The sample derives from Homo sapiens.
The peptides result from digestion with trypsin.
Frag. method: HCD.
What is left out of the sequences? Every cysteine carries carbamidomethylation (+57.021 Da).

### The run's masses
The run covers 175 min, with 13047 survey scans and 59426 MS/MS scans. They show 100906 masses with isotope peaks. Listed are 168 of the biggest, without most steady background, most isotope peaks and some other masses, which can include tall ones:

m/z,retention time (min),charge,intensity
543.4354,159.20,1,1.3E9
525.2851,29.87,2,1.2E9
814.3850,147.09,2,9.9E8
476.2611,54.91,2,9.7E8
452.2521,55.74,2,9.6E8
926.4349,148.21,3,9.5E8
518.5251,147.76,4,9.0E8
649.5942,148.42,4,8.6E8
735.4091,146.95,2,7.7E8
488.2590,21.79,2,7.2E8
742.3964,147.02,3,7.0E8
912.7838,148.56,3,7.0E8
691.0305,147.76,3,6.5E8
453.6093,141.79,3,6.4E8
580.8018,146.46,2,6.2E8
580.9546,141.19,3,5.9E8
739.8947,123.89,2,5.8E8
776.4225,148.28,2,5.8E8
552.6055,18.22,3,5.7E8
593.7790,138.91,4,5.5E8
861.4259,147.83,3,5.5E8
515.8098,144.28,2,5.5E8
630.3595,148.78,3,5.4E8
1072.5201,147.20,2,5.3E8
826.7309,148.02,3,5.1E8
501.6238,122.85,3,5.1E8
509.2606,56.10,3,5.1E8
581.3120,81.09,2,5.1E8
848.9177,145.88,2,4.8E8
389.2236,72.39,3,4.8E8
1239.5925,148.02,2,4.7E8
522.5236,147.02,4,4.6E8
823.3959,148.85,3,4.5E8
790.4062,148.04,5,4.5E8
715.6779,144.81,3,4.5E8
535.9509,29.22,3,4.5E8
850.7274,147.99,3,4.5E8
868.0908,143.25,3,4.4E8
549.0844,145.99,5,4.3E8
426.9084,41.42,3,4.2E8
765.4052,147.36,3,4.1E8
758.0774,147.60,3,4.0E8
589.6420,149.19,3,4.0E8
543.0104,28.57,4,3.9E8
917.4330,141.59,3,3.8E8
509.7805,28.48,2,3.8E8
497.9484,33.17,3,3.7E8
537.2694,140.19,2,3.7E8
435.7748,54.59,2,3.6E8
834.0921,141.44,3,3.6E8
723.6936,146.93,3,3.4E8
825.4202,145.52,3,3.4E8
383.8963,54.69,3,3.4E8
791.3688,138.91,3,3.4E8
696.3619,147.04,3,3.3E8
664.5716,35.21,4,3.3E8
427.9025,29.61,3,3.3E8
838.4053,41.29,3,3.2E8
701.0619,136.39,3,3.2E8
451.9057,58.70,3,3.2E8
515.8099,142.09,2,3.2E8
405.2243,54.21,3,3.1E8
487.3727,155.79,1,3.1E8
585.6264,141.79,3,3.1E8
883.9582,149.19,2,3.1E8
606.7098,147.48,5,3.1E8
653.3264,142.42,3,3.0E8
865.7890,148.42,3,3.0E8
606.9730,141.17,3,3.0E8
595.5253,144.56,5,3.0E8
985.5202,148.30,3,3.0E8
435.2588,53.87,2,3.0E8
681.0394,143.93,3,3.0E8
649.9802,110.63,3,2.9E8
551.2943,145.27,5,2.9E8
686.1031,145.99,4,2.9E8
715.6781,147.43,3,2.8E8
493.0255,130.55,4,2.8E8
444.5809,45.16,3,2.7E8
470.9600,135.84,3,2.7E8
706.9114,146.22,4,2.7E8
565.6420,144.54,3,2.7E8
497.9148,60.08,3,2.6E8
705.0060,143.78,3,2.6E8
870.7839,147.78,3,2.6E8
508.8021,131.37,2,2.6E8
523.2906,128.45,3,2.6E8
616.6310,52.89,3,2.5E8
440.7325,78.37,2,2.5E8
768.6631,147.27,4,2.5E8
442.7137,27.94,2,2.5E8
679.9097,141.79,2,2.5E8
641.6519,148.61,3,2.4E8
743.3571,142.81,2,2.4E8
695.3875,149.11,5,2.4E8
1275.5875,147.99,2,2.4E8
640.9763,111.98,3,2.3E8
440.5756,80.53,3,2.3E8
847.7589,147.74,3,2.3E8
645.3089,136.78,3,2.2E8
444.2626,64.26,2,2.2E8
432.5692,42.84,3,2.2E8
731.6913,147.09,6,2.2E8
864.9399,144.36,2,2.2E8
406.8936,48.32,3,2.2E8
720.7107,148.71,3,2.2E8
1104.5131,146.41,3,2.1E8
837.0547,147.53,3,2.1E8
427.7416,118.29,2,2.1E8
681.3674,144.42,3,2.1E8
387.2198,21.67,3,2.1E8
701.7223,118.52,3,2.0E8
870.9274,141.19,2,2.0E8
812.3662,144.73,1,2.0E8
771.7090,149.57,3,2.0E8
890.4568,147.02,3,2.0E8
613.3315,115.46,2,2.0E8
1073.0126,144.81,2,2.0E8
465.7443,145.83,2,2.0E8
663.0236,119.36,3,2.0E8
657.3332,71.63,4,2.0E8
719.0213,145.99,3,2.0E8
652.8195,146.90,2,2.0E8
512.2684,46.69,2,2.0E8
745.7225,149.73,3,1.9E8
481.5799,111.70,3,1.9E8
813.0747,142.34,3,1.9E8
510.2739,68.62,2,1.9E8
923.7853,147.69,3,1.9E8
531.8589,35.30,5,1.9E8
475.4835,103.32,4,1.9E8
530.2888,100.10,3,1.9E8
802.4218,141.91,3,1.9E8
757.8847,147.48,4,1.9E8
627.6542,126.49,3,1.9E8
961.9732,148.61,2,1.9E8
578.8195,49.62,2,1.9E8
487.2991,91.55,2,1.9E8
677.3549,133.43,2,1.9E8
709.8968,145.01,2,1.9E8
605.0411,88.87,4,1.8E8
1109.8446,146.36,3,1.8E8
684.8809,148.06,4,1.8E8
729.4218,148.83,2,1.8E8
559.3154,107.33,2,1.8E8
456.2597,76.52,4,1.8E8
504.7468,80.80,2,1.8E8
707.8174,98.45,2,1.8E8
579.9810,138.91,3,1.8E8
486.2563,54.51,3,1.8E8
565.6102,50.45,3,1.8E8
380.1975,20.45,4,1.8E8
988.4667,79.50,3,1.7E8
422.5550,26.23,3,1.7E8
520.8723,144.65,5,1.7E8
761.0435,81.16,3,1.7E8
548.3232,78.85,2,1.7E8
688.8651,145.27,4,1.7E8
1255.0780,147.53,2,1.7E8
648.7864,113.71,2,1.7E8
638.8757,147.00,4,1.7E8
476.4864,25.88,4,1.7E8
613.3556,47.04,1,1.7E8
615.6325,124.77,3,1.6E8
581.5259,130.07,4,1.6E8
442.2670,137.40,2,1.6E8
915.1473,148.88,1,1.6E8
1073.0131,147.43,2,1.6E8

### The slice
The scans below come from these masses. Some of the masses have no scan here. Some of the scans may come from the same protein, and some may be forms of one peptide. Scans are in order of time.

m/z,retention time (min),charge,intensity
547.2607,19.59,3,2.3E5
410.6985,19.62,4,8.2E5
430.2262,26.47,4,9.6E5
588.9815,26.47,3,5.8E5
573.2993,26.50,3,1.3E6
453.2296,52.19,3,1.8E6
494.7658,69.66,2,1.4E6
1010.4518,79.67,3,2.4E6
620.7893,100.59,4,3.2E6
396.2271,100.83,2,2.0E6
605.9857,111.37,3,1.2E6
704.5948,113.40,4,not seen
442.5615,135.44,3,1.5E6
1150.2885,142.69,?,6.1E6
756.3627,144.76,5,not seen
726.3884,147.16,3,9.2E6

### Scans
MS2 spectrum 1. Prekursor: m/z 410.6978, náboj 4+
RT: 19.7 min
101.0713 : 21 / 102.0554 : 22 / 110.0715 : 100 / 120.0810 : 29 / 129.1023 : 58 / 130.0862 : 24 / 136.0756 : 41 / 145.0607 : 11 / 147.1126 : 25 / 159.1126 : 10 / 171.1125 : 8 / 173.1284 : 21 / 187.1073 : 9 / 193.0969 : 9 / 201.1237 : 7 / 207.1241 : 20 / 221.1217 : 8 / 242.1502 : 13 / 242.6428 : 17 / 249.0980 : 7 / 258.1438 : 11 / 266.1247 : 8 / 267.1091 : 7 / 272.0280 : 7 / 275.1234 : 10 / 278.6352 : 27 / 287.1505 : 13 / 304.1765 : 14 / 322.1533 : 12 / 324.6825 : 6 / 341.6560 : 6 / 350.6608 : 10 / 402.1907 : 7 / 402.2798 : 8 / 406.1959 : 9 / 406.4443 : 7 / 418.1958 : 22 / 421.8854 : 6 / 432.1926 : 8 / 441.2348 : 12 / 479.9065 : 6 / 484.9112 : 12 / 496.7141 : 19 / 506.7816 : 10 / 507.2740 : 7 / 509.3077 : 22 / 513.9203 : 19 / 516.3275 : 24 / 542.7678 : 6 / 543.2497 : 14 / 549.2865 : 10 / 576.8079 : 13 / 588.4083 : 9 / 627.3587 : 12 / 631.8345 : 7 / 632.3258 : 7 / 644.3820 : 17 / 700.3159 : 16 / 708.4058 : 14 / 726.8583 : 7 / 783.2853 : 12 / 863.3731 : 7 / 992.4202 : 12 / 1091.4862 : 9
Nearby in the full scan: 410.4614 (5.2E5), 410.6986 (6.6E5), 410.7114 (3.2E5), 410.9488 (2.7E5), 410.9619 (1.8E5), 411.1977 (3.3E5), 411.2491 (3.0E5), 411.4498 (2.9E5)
Peak labels:
y1 147.1126
y4 549.2865
y5++ 324.6825
b2 304.1765
b3 441.2348
b3++ 221.1217
b4++ 278.6352
b5++ 322.1533
b6 700.3159
b6++ 350.6608
b7 863.3731
b7++ 432.1926
b8 992.4202
b8++ 496.7141
b9 1091.4862
y1-H2O 129.1023
y1-NH3 130.0862
y2-NH3 258.1438
b2-NH3 287.1505
b6-H2O++ 341.6560
precursor-H2O++++ 406.1959
precursor-NH3++++ 406.4443
internal SG 145.0607
internal HQ 266.1247
internal HH 275.1234
imm Q 101.0713
imm E 102.0554
imm H 110.0715
imm F 120.0810
imm Y 136.0756
Leading candidate: FRHDSGYEVHHQK (confidence 0.99)

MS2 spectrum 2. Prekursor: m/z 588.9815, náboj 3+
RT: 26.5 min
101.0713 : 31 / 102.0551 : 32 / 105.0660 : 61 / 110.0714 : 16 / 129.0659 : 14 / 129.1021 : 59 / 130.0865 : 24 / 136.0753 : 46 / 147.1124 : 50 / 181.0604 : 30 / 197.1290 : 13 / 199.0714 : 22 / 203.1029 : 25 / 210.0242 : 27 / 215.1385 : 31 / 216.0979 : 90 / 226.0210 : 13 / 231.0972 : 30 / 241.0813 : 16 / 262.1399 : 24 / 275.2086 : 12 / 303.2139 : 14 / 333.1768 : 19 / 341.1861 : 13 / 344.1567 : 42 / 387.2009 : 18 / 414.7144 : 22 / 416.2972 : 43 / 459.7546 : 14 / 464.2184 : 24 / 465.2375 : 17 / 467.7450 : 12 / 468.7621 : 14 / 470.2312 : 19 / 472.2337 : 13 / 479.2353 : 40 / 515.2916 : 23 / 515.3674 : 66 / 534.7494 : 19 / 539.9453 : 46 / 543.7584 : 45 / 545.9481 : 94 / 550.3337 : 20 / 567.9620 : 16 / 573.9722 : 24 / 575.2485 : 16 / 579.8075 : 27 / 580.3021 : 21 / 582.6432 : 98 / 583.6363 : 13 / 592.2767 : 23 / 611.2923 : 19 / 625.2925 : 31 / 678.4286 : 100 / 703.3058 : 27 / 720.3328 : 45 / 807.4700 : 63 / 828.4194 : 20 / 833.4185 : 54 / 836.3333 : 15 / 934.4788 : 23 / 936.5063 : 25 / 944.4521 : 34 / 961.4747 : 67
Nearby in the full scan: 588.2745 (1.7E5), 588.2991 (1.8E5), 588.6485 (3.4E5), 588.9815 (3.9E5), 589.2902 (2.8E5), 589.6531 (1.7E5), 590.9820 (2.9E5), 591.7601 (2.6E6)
Peak labels:
y1 147.1124
y2 303.2139
y3 416.2972
y4 515.3674
y5 678.4286
y6 807.4700
y7 936.5063
y7++ 468.7621
b2 231.0972
b3 387.2009
b4 515.2916
b7 828.4194
b7++ 414.7144
b8++ 479.2353
b9++ 543.7584
b10++ 625.2925
y1-H2O 129.1021
y1-NH3 130.0865
y7-H2O++ 459.7546
b6-H2O++ 341.1861
b8-H2O++ 470.2312
b9-H2O++ 534.7494
a2 203.1029
precursor-H2O+++ 582.6432
imm E 102.0551
imm Y 136.0753
Leading candidate: TERKPSEEEYVIRK via the M+1 peak (confidence 0.99)

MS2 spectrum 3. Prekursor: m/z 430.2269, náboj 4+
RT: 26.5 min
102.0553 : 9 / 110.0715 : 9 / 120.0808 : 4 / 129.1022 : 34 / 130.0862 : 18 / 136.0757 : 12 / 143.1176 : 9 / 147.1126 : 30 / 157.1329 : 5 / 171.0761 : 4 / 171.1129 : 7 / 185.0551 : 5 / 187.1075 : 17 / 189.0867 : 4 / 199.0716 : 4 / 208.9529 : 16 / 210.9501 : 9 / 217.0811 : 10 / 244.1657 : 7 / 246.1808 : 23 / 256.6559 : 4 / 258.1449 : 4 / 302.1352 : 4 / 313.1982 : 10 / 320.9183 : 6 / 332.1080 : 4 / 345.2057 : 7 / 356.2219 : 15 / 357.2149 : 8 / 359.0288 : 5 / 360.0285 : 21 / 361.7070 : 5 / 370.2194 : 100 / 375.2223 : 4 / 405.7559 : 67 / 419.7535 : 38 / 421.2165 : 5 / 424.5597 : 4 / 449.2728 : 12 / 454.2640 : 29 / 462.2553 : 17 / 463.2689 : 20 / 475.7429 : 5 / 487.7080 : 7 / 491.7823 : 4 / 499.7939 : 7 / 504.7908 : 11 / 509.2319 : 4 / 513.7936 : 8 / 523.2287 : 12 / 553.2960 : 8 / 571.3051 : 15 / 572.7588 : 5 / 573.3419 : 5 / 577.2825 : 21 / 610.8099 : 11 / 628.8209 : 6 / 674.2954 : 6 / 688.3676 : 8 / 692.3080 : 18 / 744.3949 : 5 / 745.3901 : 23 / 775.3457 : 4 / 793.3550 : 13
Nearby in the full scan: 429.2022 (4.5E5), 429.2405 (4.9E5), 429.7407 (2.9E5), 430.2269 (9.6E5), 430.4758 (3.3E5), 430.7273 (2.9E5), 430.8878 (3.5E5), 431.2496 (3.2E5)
Peak labels:
y1 147.1126
y2 246.1808
y3 375.2223
y4 462.2553
y5 577.2825
y6 692.3080
y7 793.3550
b4++ 256.6559
b5++ 313.1982
b6++ 370.2194
b7++ 419.7535
b8++ 463.2689
b9++ 513.7936
b10++ 571.3051
b11++ 628.8209
y1-H2O 129.1022
y1-NH3 130.0862
y3-H2O 357.2149
y6-H2O 674.2954
y7-H2O 775.3457
b6-NH3++ 361.7070
b8-H2O++ 454.2640
b9-H2O++ 504.7908
internal ST-H2O 171.0761
internal VS 187.1075
internal ST 189.0867
internal TD-H2O 199.0716
internal TD 217.0811
internal TDD 332.1080
imm E 102.0553
Leading candidate: RARQINVSTDDSEVK (confidence 0.99)

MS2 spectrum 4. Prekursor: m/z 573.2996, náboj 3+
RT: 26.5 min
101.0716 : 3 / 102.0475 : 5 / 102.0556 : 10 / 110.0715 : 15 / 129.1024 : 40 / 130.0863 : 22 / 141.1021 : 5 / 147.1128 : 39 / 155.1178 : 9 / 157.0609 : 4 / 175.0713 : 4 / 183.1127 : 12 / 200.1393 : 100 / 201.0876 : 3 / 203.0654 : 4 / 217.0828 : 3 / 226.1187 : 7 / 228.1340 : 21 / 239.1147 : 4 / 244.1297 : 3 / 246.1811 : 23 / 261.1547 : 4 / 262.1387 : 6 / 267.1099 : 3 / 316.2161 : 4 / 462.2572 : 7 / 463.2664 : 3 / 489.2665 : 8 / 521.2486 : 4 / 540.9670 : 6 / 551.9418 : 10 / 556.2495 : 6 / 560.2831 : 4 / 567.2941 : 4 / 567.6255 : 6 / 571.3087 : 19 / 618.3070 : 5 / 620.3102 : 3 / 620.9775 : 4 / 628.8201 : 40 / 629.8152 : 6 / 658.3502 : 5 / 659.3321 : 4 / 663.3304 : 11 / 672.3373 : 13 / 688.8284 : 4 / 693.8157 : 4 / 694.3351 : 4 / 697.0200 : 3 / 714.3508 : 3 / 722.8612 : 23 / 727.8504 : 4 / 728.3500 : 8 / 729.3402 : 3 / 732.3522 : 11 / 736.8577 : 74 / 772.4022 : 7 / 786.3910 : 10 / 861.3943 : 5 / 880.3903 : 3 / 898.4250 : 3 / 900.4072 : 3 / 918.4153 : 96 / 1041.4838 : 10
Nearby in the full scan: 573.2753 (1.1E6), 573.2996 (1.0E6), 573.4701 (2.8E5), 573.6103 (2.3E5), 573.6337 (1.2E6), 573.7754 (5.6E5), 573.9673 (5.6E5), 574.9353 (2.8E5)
The same neutral mass as scan 3, in a different charge state and at about the same time. The peaks in common include scan 3's b8++, b10++, b11++, y1, y2 and y4.
Peak labels:
y1 147.1128
y2 246.1811
y4 462.2572
y8 880.3903
b8++ 463.2664
b10++ 571.3087
b11++ 628.8201
b12++ 672.3373
b13++ 736.8577
b14++ 786.3910
y1-H2O 129.1024
y1-NH3 130.0863
b11-NH3++ 620.3102
b12-H2O++ 663.3304
b13-H2O++ 727.8504
b13-NH3++ 728.3500
precursor-H2O+++ 567.2941
precursor-NH3+++ 567.6255
imm Q 101.0716
imm E 102.0556
Leading candidate: RARQINVSTDDSEVK (confidence 0.99)

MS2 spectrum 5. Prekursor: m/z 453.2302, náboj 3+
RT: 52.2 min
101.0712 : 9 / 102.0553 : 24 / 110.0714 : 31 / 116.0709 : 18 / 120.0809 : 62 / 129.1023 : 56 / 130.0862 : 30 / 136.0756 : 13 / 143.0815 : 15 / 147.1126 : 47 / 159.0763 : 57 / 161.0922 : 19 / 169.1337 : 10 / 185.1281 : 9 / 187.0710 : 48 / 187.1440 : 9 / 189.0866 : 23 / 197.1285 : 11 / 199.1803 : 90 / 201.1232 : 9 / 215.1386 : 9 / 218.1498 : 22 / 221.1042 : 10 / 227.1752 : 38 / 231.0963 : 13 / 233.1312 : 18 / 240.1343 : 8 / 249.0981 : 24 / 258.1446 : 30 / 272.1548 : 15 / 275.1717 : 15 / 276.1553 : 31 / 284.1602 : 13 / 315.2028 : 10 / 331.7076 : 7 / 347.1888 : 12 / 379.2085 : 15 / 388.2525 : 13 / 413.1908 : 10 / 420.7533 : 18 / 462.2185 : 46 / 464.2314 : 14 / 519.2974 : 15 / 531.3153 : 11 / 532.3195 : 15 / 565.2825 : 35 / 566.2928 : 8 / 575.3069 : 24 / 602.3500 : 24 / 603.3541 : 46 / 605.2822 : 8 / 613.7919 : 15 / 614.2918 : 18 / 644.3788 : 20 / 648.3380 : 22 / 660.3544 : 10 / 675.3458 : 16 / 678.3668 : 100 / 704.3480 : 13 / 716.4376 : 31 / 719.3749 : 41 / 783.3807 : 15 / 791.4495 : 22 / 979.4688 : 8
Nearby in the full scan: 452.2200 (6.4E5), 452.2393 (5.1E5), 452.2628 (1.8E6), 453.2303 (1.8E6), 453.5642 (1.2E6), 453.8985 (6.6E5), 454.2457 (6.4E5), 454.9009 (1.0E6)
Peak labels:
y1 147.1126
y2 276.1553
y4 462.2185
y5 575.3069
y6 704.3480
y8 979.4688
b3 379.2085
b6 783.3807
y1-H2O 129.1023
y1-NH3 130.0862
y2-H2O 258.1446
y10-H2O++ 613.7919
y10-NH3++ 614.2918
internal QHF 413.1908
imm Q 101.0712
imm E 102.0553
imm H 110.0714
imm F 120.0809
Leading candidate: LQHFQELGEEK (confidence 0.99)
Apparently also in the isolation window: LLLTSTEK, charge 2, m/z 452.77; its peaks: b2 227.1752, y4 464.2314, y5 565.2825, y6 678.3668, y7 791.4495

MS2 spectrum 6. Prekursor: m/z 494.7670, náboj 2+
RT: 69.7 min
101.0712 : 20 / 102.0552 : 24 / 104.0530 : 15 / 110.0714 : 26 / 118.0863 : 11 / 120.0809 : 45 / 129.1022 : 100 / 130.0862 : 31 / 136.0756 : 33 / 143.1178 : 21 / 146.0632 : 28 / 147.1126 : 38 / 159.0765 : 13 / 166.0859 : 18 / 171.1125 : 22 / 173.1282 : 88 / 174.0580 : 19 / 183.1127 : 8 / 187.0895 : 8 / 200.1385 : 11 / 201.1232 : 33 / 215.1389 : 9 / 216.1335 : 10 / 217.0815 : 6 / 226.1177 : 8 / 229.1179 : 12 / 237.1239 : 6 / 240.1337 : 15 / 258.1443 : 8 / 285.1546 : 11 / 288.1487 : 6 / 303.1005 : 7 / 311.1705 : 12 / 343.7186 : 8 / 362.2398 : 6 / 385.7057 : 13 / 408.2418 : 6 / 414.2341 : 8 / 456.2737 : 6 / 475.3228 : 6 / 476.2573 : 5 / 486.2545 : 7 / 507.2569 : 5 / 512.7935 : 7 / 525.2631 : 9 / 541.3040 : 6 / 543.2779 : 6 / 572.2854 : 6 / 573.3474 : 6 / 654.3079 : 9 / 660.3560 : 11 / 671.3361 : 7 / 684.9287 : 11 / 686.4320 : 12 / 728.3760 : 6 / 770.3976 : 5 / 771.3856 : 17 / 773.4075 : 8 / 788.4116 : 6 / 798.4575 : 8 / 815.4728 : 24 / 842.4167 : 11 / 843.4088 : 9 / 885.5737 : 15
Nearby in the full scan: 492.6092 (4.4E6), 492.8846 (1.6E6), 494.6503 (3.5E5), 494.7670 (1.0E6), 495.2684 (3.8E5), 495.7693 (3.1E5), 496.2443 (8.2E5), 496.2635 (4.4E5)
Peak labels:
y1 147.1126
y5 573.3474
y6 686.4320
y6++ 343.7186
y7 815.4728
y7++ 408.2418
b1 174.0580
b2 303.1005
b4 572.2854
b6 728.3760
b7 842.4167
y1-H2O 129.1022
y1-NH3 130.0862
a1 146.0632
precursor-NH3++ 486.2545
imm E 102.0552
imm M 104.0530
Leading candidate: [Acetyl]-MELRVGNK (confidence 0.99)

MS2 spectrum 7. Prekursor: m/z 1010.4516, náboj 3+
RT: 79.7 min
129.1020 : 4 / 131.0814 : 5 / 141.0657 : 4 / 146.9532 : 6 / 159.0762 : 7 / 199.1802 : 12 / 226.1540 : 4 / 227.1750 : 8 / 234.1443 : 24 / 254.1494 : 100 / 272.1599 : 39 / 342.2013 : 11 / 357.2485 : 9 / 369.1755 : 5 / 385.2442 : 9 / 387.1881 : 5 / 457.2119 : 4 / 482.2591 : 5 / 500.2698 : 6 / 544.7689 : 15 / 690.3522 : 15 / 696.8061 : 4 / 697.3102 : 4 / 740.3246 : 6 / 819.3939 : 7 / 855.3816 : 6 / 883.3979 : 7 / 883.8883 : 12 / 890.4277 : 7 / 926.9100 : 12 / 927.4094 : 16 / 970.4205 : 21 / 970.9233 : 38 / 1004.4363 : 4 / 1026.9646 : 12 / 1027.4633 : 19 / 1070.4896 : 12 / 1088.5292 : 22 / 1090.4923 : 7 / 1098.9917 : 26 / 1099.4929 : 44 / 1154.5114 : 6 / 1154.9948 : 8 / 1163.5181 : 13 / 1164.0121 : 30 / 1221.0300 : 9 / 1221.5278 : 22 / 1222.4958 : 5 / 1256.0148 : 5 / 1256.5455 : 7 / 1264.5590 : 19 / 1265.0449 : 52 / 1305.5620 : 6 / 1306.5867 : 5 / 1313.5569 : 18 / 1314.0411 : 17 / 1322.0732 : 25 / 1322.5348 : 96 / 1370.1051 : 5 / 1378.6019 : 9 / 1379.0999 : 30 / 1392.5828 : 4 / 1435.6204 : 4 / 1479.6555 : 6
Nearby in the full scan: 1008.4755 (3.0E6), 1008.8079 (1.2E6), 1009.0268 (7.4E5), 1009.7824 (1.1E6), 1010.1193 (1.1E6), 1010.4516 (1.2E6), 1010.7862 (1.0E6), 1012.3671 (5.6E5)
Peak labels:
y2 234.1443
y6 690.3522
y7 819.3939
y8 890.4277
y10++ 544.7689
y12 1305.5620
y13++ 696.8061
y14 1479.6555
y14++ 740.3246
y17++ 883.3979
y18++ 926.9100
y19++ 970.4205
y20++ 1026.9646
y21++ 1070.4896
y22++ 1098.9917
y23++ 1163.5181
y24++ 1221.0300
y25++ 1264.5590
y26++ 1322.0732
y27++ 1378.6019
b2 159.0762
b3 272.1599
b4 385.2442
b5 500.2698
b11 1088.5292
y1-H2O 129.1020
y22-NH3++ 1090.4923
y23-H2O++ 1154.5114
y23-NH3++ 1154.9948
y25-NH3++ 1256.0148
y26-NH3++ 1313.5569
y27-NH3++ 1370.1051
b2-H2O 141.0657
b3-H2O 254.1494
b5-H2O 482.2591
a2 131.0814
a4 357.2485
internal LL-CO 199.1802
internal LL 227.1750
internal LLD 342.2013
internal EGSL 387.1881
internal GRQD 457.2119
y13++ 13C 697.3102
y18++ 13C 927.4094
y19++ 13C 970.9233
y20++ 13C 1027.4633
y22++ 13C 1099.4929
y23++ 13C 1164.0121
y24++ 13C 1221.5278
y27++ 13C 1379.0999
Leading candidate: GTLLDSDEGSLSSGTQSSGCPTAEGRQDSK via the M+2 peak (confidence 0.98)

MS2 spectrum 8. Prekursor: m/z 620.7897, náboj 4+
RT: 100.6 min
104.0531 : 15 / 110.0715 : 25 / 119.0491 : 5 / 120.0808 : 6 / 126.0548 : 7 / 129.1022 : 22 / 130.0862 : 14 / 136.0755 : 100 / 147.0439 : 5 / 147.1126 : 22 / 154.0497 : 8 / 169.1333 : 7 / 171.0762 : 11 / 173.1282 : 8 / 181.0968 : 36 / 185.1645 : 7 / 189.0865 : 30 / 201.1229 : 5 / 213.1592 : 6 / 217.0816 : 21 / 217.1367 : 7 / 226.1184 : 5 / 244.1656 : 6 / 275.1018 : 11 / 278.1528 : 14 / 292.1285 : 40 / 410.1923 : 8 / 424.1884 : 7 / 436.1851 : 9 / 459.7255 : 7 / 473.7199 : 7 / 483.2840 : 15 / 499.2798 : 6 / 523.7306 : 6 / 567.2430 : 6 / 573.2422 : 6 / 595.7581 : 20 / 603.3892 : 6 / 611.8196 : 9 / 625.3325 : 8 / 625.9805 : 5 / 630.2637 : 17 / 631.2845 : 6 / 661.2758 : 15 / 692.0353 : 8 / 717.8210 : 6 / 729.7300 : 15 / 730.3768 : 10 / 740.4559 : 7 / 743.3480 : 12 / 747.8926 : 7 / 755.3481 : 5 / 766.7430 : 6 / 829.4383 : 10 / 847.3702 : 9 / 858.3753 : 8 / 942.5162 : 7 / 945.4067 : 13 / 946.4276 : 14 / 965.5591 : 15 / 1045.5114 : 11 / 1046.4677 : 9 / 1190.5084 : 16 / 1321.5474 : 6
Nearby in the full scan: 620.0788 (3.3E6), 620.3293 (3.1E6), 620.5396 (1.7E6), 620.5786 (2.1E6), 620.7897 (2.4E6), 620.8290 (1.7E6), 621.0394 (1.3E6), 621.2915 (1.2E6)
Peak labels:
y1 147.1126
y3 436.1851
y4 573.2422
y5 630.2637
y6 743.3480
y7 858.3753
y8 945.4067
y9++ 523.7306
y10++ 567.2430
y11 1190.5084
y11++ 595.7581
y12 1321.5474
y12++ 661.2758
y13++ 717.8210
b2 217.0816
b7 847.3702
b7++ 424.1884
b8++ 473.7199
b9 1045.5114
y1-H2O 129.1022
y1-NH3 130.0862
a2 189.0865
internal VL-CO 185.1645
internal VL 213.1592
imm M 104.0531
imm H 110.0715
Leading candidate: SESQCRVVVLMGSTSDLGHCEK via the M+1 peak (confidence 0.99)

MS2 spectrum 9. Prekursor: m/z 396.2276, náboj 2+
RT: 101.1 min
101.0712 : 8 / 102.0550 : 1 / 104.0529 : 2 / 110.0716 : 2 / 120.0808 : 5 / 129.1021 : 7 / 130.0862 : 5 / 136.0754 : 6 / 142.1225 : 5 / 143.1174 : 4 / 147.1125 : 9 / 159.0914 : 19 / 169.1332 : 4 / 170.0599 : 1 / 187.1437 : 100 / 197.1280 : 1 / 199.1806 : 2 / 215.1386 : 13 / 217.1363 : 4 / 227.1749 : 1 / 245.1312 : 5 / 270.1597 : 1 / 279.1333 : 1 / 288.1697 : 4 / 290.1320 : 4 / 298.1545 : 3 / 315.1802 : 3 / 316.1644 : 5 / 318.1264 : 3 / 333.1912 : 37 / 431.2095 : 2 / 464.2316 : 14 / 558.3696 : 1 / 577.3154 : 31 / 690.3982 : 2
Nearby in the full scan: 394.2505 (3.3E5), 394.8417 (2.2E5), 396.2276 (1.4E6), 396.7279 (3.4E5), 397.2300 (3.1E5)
Peak labels:
y1 147.1125
y4 464.2316
y5 577.3154
y6 690.3982
b2 215.1386
y1-H2O 129.1021
y1-NH3 130.0862
b2-H2O 197.1280
a2 187.1437
internal LL-CO 199.1806
internal LL 227.1749
internal TSE 318.1264
internal LTSE 431.2095
imm E 102.0550
Leading candidate: TLLTSEK (confidence 0.98)

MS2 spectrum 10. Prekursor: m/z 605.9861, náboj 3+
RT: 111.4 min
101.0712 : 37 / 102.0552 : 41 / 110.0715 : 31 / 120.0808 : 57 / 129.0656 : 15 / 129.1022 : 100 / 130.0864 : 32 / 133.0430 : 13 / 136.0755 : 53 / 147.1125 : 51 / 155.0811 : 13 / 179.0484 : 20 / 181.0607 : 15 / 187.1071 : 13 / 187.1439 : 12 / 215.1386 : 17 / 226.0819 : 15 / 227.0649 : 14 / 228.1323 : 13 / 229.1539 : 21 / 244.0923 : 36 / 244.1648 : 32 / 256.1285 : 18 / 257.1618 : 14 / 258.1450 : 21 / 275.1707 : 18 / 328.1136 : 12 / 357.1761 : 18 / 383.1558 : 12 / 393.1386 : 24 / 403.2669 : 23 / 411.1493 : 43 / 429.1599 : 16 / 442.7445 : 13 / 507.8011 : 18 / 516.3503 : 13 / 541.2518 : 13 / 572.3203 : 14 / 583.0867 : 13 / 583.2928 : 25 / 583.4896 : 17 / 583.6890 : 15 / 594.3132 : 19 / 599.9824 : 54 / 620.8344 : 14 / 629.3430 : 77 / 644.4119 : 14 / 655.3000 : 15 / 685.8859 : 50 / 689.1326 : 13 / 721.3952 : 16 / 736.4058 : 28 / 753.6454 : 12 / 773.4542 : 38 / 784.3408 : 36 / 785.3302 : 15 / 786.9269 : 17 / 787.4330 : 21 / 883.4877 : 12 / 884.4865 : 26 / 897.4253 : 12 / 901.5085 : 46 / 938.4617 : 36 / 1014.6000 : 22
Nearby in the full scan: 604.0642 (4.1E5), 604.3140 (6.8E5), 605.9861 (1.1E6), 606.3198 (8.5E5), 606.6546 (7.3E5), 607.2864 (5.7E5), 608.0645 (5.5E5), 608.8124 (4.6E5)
Peak labels:
y1 147.1125
y2 275.1707
y3 403.2669
y4 516.3503
y5 644.4119
y6 773.4542
y7 901.5085
y8 1014.6000
y8++ 507.8011
y9++ 572.3203
y10++ 629.3430
y11++ 685.8859
y12++ 736.4058
y13++ 786.9269
b2 244.0923
y1-H2O 129.1022
y1-NH3 130.0864
y2-H2O 257.1618
y2-NH3 258.1450
y7-NH3 884.4865
y7-NH3++ 442.7445
y10-NH3++ 620.8344
b2-H2O 226.0819
b2-NH3 227.0649
b3-NH3 328.1136
b4-NH3 429.1599
b6-H2O 655.3000
b7-H2O 784.3408
b7-NH3 785.3302
b8-H2O 897.4253
a1 101.0712
precursor-H2O+++ 599.9824
internal TL-CO 187.1439
internal TL 215.1386
internal LN 228.1323
internal LNE 357.1761
imm E 102.0552
y13++ 13C 787.4330
Leading candidate: QDTTLNELQEQLKQK (confidence 0.99)

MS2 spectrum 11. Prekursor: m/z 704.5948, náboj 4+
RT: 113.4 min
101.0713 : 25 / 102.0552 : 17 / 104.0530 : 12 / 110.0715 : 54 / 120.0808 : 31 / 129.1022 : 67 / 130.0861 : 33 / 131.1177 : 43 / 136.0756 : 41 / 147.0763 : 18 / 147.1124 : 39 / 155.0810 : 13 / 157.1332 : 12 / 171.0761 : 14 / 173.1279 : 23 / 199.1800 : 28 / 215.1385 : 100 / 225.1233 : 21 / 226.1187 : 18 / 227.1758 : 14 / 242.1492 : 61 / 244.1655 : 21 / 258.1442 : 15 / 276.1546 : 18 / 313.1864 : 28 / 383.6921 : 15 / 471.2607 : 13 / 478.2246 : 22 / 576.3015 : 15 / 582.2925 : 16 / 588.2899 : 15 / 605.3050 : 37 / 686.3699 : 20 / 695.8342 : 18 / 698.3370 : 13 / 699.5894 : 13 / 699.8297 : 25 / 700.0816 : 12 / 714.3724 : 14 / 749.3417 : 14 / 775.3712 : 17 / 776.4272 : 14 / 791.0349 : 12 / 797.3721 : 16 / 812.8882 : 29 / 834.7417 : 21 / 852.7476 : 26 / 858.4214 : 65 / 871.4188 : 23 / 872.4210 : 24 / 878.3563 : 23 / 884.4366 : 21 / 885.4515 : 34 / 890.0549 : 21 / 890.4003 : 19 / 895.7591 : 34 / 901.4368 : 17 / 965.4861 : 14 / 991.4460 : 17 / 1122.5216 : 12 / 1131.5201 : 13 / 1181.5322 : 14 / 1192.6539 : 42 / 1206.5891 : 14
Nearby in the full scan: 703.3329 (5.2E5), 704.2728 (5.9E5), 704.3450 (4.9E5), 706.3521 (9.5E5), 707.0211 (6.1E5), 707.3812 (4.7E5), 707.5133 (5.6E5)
Peak labels:
y1 147.1124
y2 276.1546
y6 749.3417
y7 878.3563
y8 991.4460
y19++ 1131.5201
y20+++ 797.3721
y23+++ 901.4368
b2 242.1492
b3 313.1864
y1-H2O 129.1022
y1-NH3 130.0861
y2-H2O 258.1442
y19-H2O++ 1122.5216
b2-NH3 225.1233
imm Q 101.0713
imm E 102.0552
imm M 104.0530
Leading candidate: LQALQQMDGRN[Deamidated]KPTELLEENTEEK (confidence 0.55); alternatively LQALQQMDGR[Deamidated]NKPTELLEENTEEK (confidence 0.15); alternatively LQALQQ[Deamidated]MDGRNKPTELLEENTEEK (confidence 0.10)
Too few site-determining ions to place the modification firmly.

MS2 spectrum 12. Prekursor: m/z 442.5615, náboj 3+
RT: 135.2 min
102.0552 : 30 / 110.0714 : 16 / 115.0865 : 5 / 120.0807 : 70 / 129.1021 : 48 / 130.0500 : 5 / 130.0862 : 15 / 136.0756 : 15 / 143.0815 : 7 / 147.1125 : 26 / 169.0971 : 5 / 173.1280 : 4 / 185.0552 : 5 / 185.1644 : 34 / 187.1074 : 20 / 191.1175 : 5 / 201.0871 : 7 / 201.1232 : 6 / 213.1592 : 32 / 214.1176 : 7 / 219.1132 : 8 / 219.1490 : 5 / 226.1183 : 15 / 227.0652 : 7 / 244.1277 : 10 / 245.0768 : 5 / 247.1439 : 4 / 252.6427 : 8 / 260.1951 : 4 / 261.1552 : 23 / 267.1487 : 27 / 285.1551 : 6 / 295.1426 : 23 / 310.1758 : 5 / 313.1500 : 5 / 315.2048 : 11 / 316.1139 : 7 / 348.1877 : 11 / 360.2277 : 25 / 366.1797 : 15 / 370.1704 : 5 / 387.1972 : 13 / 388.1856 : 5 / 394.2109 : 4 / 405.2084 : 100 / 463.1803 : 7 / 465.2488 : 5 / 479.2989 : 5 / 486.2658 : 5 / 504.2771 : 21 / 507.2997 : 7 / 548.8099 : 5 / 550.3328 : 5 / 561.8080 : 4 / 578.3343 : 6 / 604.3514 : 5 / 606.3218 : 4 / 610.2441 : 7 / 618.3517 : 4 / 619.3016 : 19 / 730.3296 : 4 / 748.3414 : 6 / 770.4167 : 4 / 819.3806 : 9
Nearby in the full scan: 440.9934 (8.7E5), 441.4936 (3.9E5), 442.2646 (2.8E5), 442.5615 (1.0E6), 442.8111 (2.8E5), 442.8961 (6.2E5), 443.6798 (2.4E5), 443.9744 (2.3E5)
Peak labels:
y1 147.1125
y2 261.1552
y3 348.1877
y4 405.2084
y5 504.2771
y5++ 252.6427
y6 619.3016
y7 748.3414
y8 819.3806
b2 213.1592
b3 360.2277
b4 507.2997
b5 578.3343
y1-H2O 129.1021
y1-NH3 130.0862
y2-NH3 244.1277
y4-H2O 387.1972
y4-NH3 388.1856
y5-H2O 486.2658
y7-H2O 730.3296
a2 185.1644
a4 479.2989
internal FA-CO 191.1175
internal AE 201.0871
internal FA 219.1132
internal VF-CO 219.1490
internal ED-H2O 227.0652
internal ED 245.0768
internal VF 247.1439
internal FF-CO 267.1487
internal FF 295.1426
internal AED 316.1139
internal FFA 366.1797
internal VFF 394.2109
internal FAED 463.1803
internal VFFA 465.2488
imm E 102.0552
imm F 120.0807
Leading candidate: LVFFAEDVGSNK (confidence 0.99)

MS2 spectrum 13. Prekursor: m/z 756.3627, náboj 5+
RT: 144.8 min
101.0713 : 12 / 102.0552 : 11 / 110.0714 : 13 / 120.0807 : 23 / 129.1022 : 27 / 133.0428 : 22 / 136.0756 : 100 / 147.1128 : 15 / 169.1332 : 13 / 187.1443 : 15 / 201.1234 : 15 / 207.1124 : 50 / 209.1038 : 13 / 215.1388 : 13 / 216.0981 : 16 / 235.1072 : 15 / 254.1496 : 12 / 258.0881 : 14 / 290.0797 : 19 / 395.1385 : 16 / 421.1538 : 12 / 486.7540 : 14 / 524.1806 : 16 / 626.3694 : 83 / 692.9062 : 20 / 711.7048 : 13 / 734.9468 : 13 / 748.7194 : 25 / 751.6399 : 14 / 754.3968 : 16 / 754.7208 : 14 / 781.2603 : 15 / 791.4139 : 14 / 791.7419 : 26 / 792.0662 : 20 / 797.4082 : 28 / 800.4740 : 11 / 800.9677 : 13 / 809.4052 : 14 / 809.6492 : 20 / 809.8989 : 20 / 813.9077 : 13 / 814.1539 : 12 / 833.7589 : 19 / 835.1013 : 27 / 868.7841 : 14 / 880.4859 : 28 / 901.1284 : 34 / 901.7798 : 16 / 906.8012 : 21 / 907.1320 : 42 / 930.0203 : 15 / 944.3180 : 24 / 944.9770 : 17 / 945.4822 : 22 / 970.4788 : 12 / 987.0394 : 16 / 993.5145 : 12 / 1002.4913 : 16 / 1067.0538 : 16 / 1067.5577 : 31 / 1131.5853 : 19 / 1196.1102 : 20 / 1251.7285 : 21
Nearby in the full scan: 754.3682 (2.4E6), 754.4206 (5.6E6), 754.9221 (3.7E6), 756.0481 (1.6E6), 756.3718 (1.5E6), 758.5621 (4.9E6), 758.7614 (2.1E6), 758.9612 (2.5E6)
Peak labels:
y1 147.1128
y12++ 692.9062
y14++ 800.4740
y15++ 880.4859
y16++ 930.0203
y17++ 987.0394
y18++ 1067.0538
y18+++ 711.7048
y19+++ 754.3968
y20+++ 797.4082
y21+++ 835.1013
y22+++ 868.7841
y23+++ 906.8012
b2 235.1072
b3 395.1385
b4 524.1806
b6 781.2603
b7 944.3180
y1-H2O 129.1022
a2 207.1124
internal PCY 421.1538
imm Q 101.0713
imm E 102.0552
imm C(cam) 133.0428
imm Y 136.0756
y23+++ 13C 907.1320
y18++ 13C 1067.5577
Leading candidate: AYCEPCYINTLEQCNVCSKPIMERILRATGK via the M+3 peak (confidence 0.50); alternatively AYCEPCYINTLEQ[Deamidated]CNVCSKPIMERILRATGK via the M+2 peak (confidence 0.25); alternatively AYCEPCYIN[Deamidated]TLEQCNVCSKPIMERILRATGK via the M+2 peak (confidence 0.15); alternatively AYCEPCYINTLEQCN[Deamidated]VCSKPIMERILRATGK via the M+2 peak (confidence 0.10)
Either deamidation, or the instrument picked a heavier isotope.

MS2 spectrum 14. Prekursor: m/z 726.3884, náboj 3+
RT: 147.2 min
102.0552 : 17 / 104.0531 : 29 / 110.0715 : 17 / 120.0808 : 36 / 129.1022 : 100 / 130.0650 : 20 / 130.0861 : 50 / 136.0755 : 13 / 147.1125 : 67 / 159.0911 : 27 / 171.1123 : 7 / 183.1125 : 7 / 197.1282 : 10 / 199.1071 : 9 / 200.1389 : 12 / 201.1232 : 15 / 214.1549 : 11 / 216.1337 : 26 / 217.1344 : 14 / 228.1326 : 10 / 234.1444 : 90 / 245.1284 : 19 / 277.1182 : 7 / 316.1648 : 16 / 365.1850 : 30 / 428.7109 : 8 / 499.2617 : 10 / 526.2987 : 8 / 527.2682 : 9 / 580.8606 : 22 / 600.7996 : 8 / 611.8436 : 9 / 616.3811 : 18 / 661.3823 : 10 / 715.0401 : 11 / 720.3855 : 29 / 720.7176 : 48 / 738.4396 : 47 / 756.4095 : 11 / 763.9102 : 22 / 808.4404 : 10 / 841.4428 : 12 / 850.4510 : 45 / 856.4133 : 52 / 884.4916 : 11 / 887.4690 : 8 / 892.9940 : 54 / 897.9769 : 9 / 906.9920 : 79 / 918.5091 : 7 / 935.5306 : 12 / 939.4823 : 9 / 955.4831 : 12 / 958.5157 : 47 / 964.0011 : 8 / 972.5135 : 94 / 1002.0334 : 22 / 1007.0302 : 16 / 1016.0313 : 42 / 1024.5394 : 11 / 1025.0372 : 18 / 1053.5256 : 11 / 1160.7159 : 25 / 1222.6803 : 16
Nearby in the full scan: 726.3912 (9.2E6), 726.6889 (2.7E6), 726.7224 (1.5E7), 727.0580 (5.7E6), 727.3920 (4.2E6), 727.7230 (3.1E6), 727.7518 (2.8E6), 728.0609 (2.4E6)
Peak labels:
y1 147.1125
y2 234.1444
y3 365.1850
y8 935.5306
y11 1222.6803
y11++ 611.8436
y12++ 661.3823
b2 228.1326
b4 499.2617
b7 856.4133
b7++ 428.7109
b8 955.4831
b13++ 756.4095
b15++ 850.4510
b16++ 906.9920
b17++ 972.5135
b18++ 1016.0313
y1-H2O 129.1022
y1-NH3 130.0861
y2-H2O 216.1337
y8-NH3 918.5091
b15-H2O++ 841.4428
b17-NH3++ 964.0011
b18-H2O++ 1007.0302
a2 200.1389
precursor-H2O+++ 720.3855
precursor-NH3+++ 720.7176
internal SL-H2O 183.1125
internal SL 201.1232
imm E 102.0552
imm M 104.0531
Leading candidate: NLRDIDEVSSLLRTSIMSK (confidence 0.99)

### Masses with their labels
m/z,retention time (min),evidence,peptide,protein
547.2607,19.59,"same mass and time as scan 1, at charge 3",FRHDSGYEVHHQK,APP
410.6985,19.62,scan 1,FRHDSGYEVHHQK,APP
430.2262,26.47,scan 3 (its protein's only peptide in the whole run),RARQINVSTDDSEVK,PRPF4 (rests on one peptide)
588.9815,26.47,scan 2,TERKPSEEEYVIRK via the M+1 peak,ARHGEF6
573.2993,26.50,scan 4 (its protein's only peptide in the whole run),RARQINVSTDDSEVK,PRPF4 (rests on one peptide)
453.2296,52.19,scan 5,LQHFQELGEEK,GOLGA4
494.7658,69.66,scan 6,[Acetyl]-MELRVGNK,CSNK1E
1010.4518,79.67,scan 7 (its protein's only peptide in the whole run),GTLLDSDEGSLSSGTQSSGCPTAEGRQDSK via the M+2 peak,TIAM2 (rests on one peptide)
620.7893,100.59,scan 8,SESQCRVVVLMGSTSDLGHCEK via the M+1 peak,PAICS
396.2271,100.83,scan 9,TLLTSEK,GOLGA4
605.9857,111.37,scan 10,QDTTLNELQEQLKQK,GOLGA4
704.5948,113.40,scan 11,LQALQQMDGRN[Deamidated]KPTELLEENTEEK (uncertain),"GOLGA4, if the peptide is right"
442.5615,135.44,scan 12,LVFFAEDVGSNK,APP
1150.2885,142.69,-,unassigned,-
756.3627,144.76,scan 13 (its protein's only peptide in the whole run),AYCEPCYINTLEQCNVCSKPIMERILRATGK via the M+3 peak (uncertain),LPP (rests on one peptide)
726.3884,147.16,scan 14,NLRDIDEVSSLLRTSIMSK,CCT8

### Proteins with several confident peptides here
- Scans 1 and 12: 2 peptides of Amyloid-beta precursor protein (APP, P05067). These scans cover residues 675-699 of its 770 residues.
- Scans 5, 9 and 10: 3 peptides of Golgin subfamily A member 4 (GOLGA4, Q13439). These scans cover residues 310-316, 1104-1118 and 1566-1576 of its 2230 residues. Scan 11 may belong here too.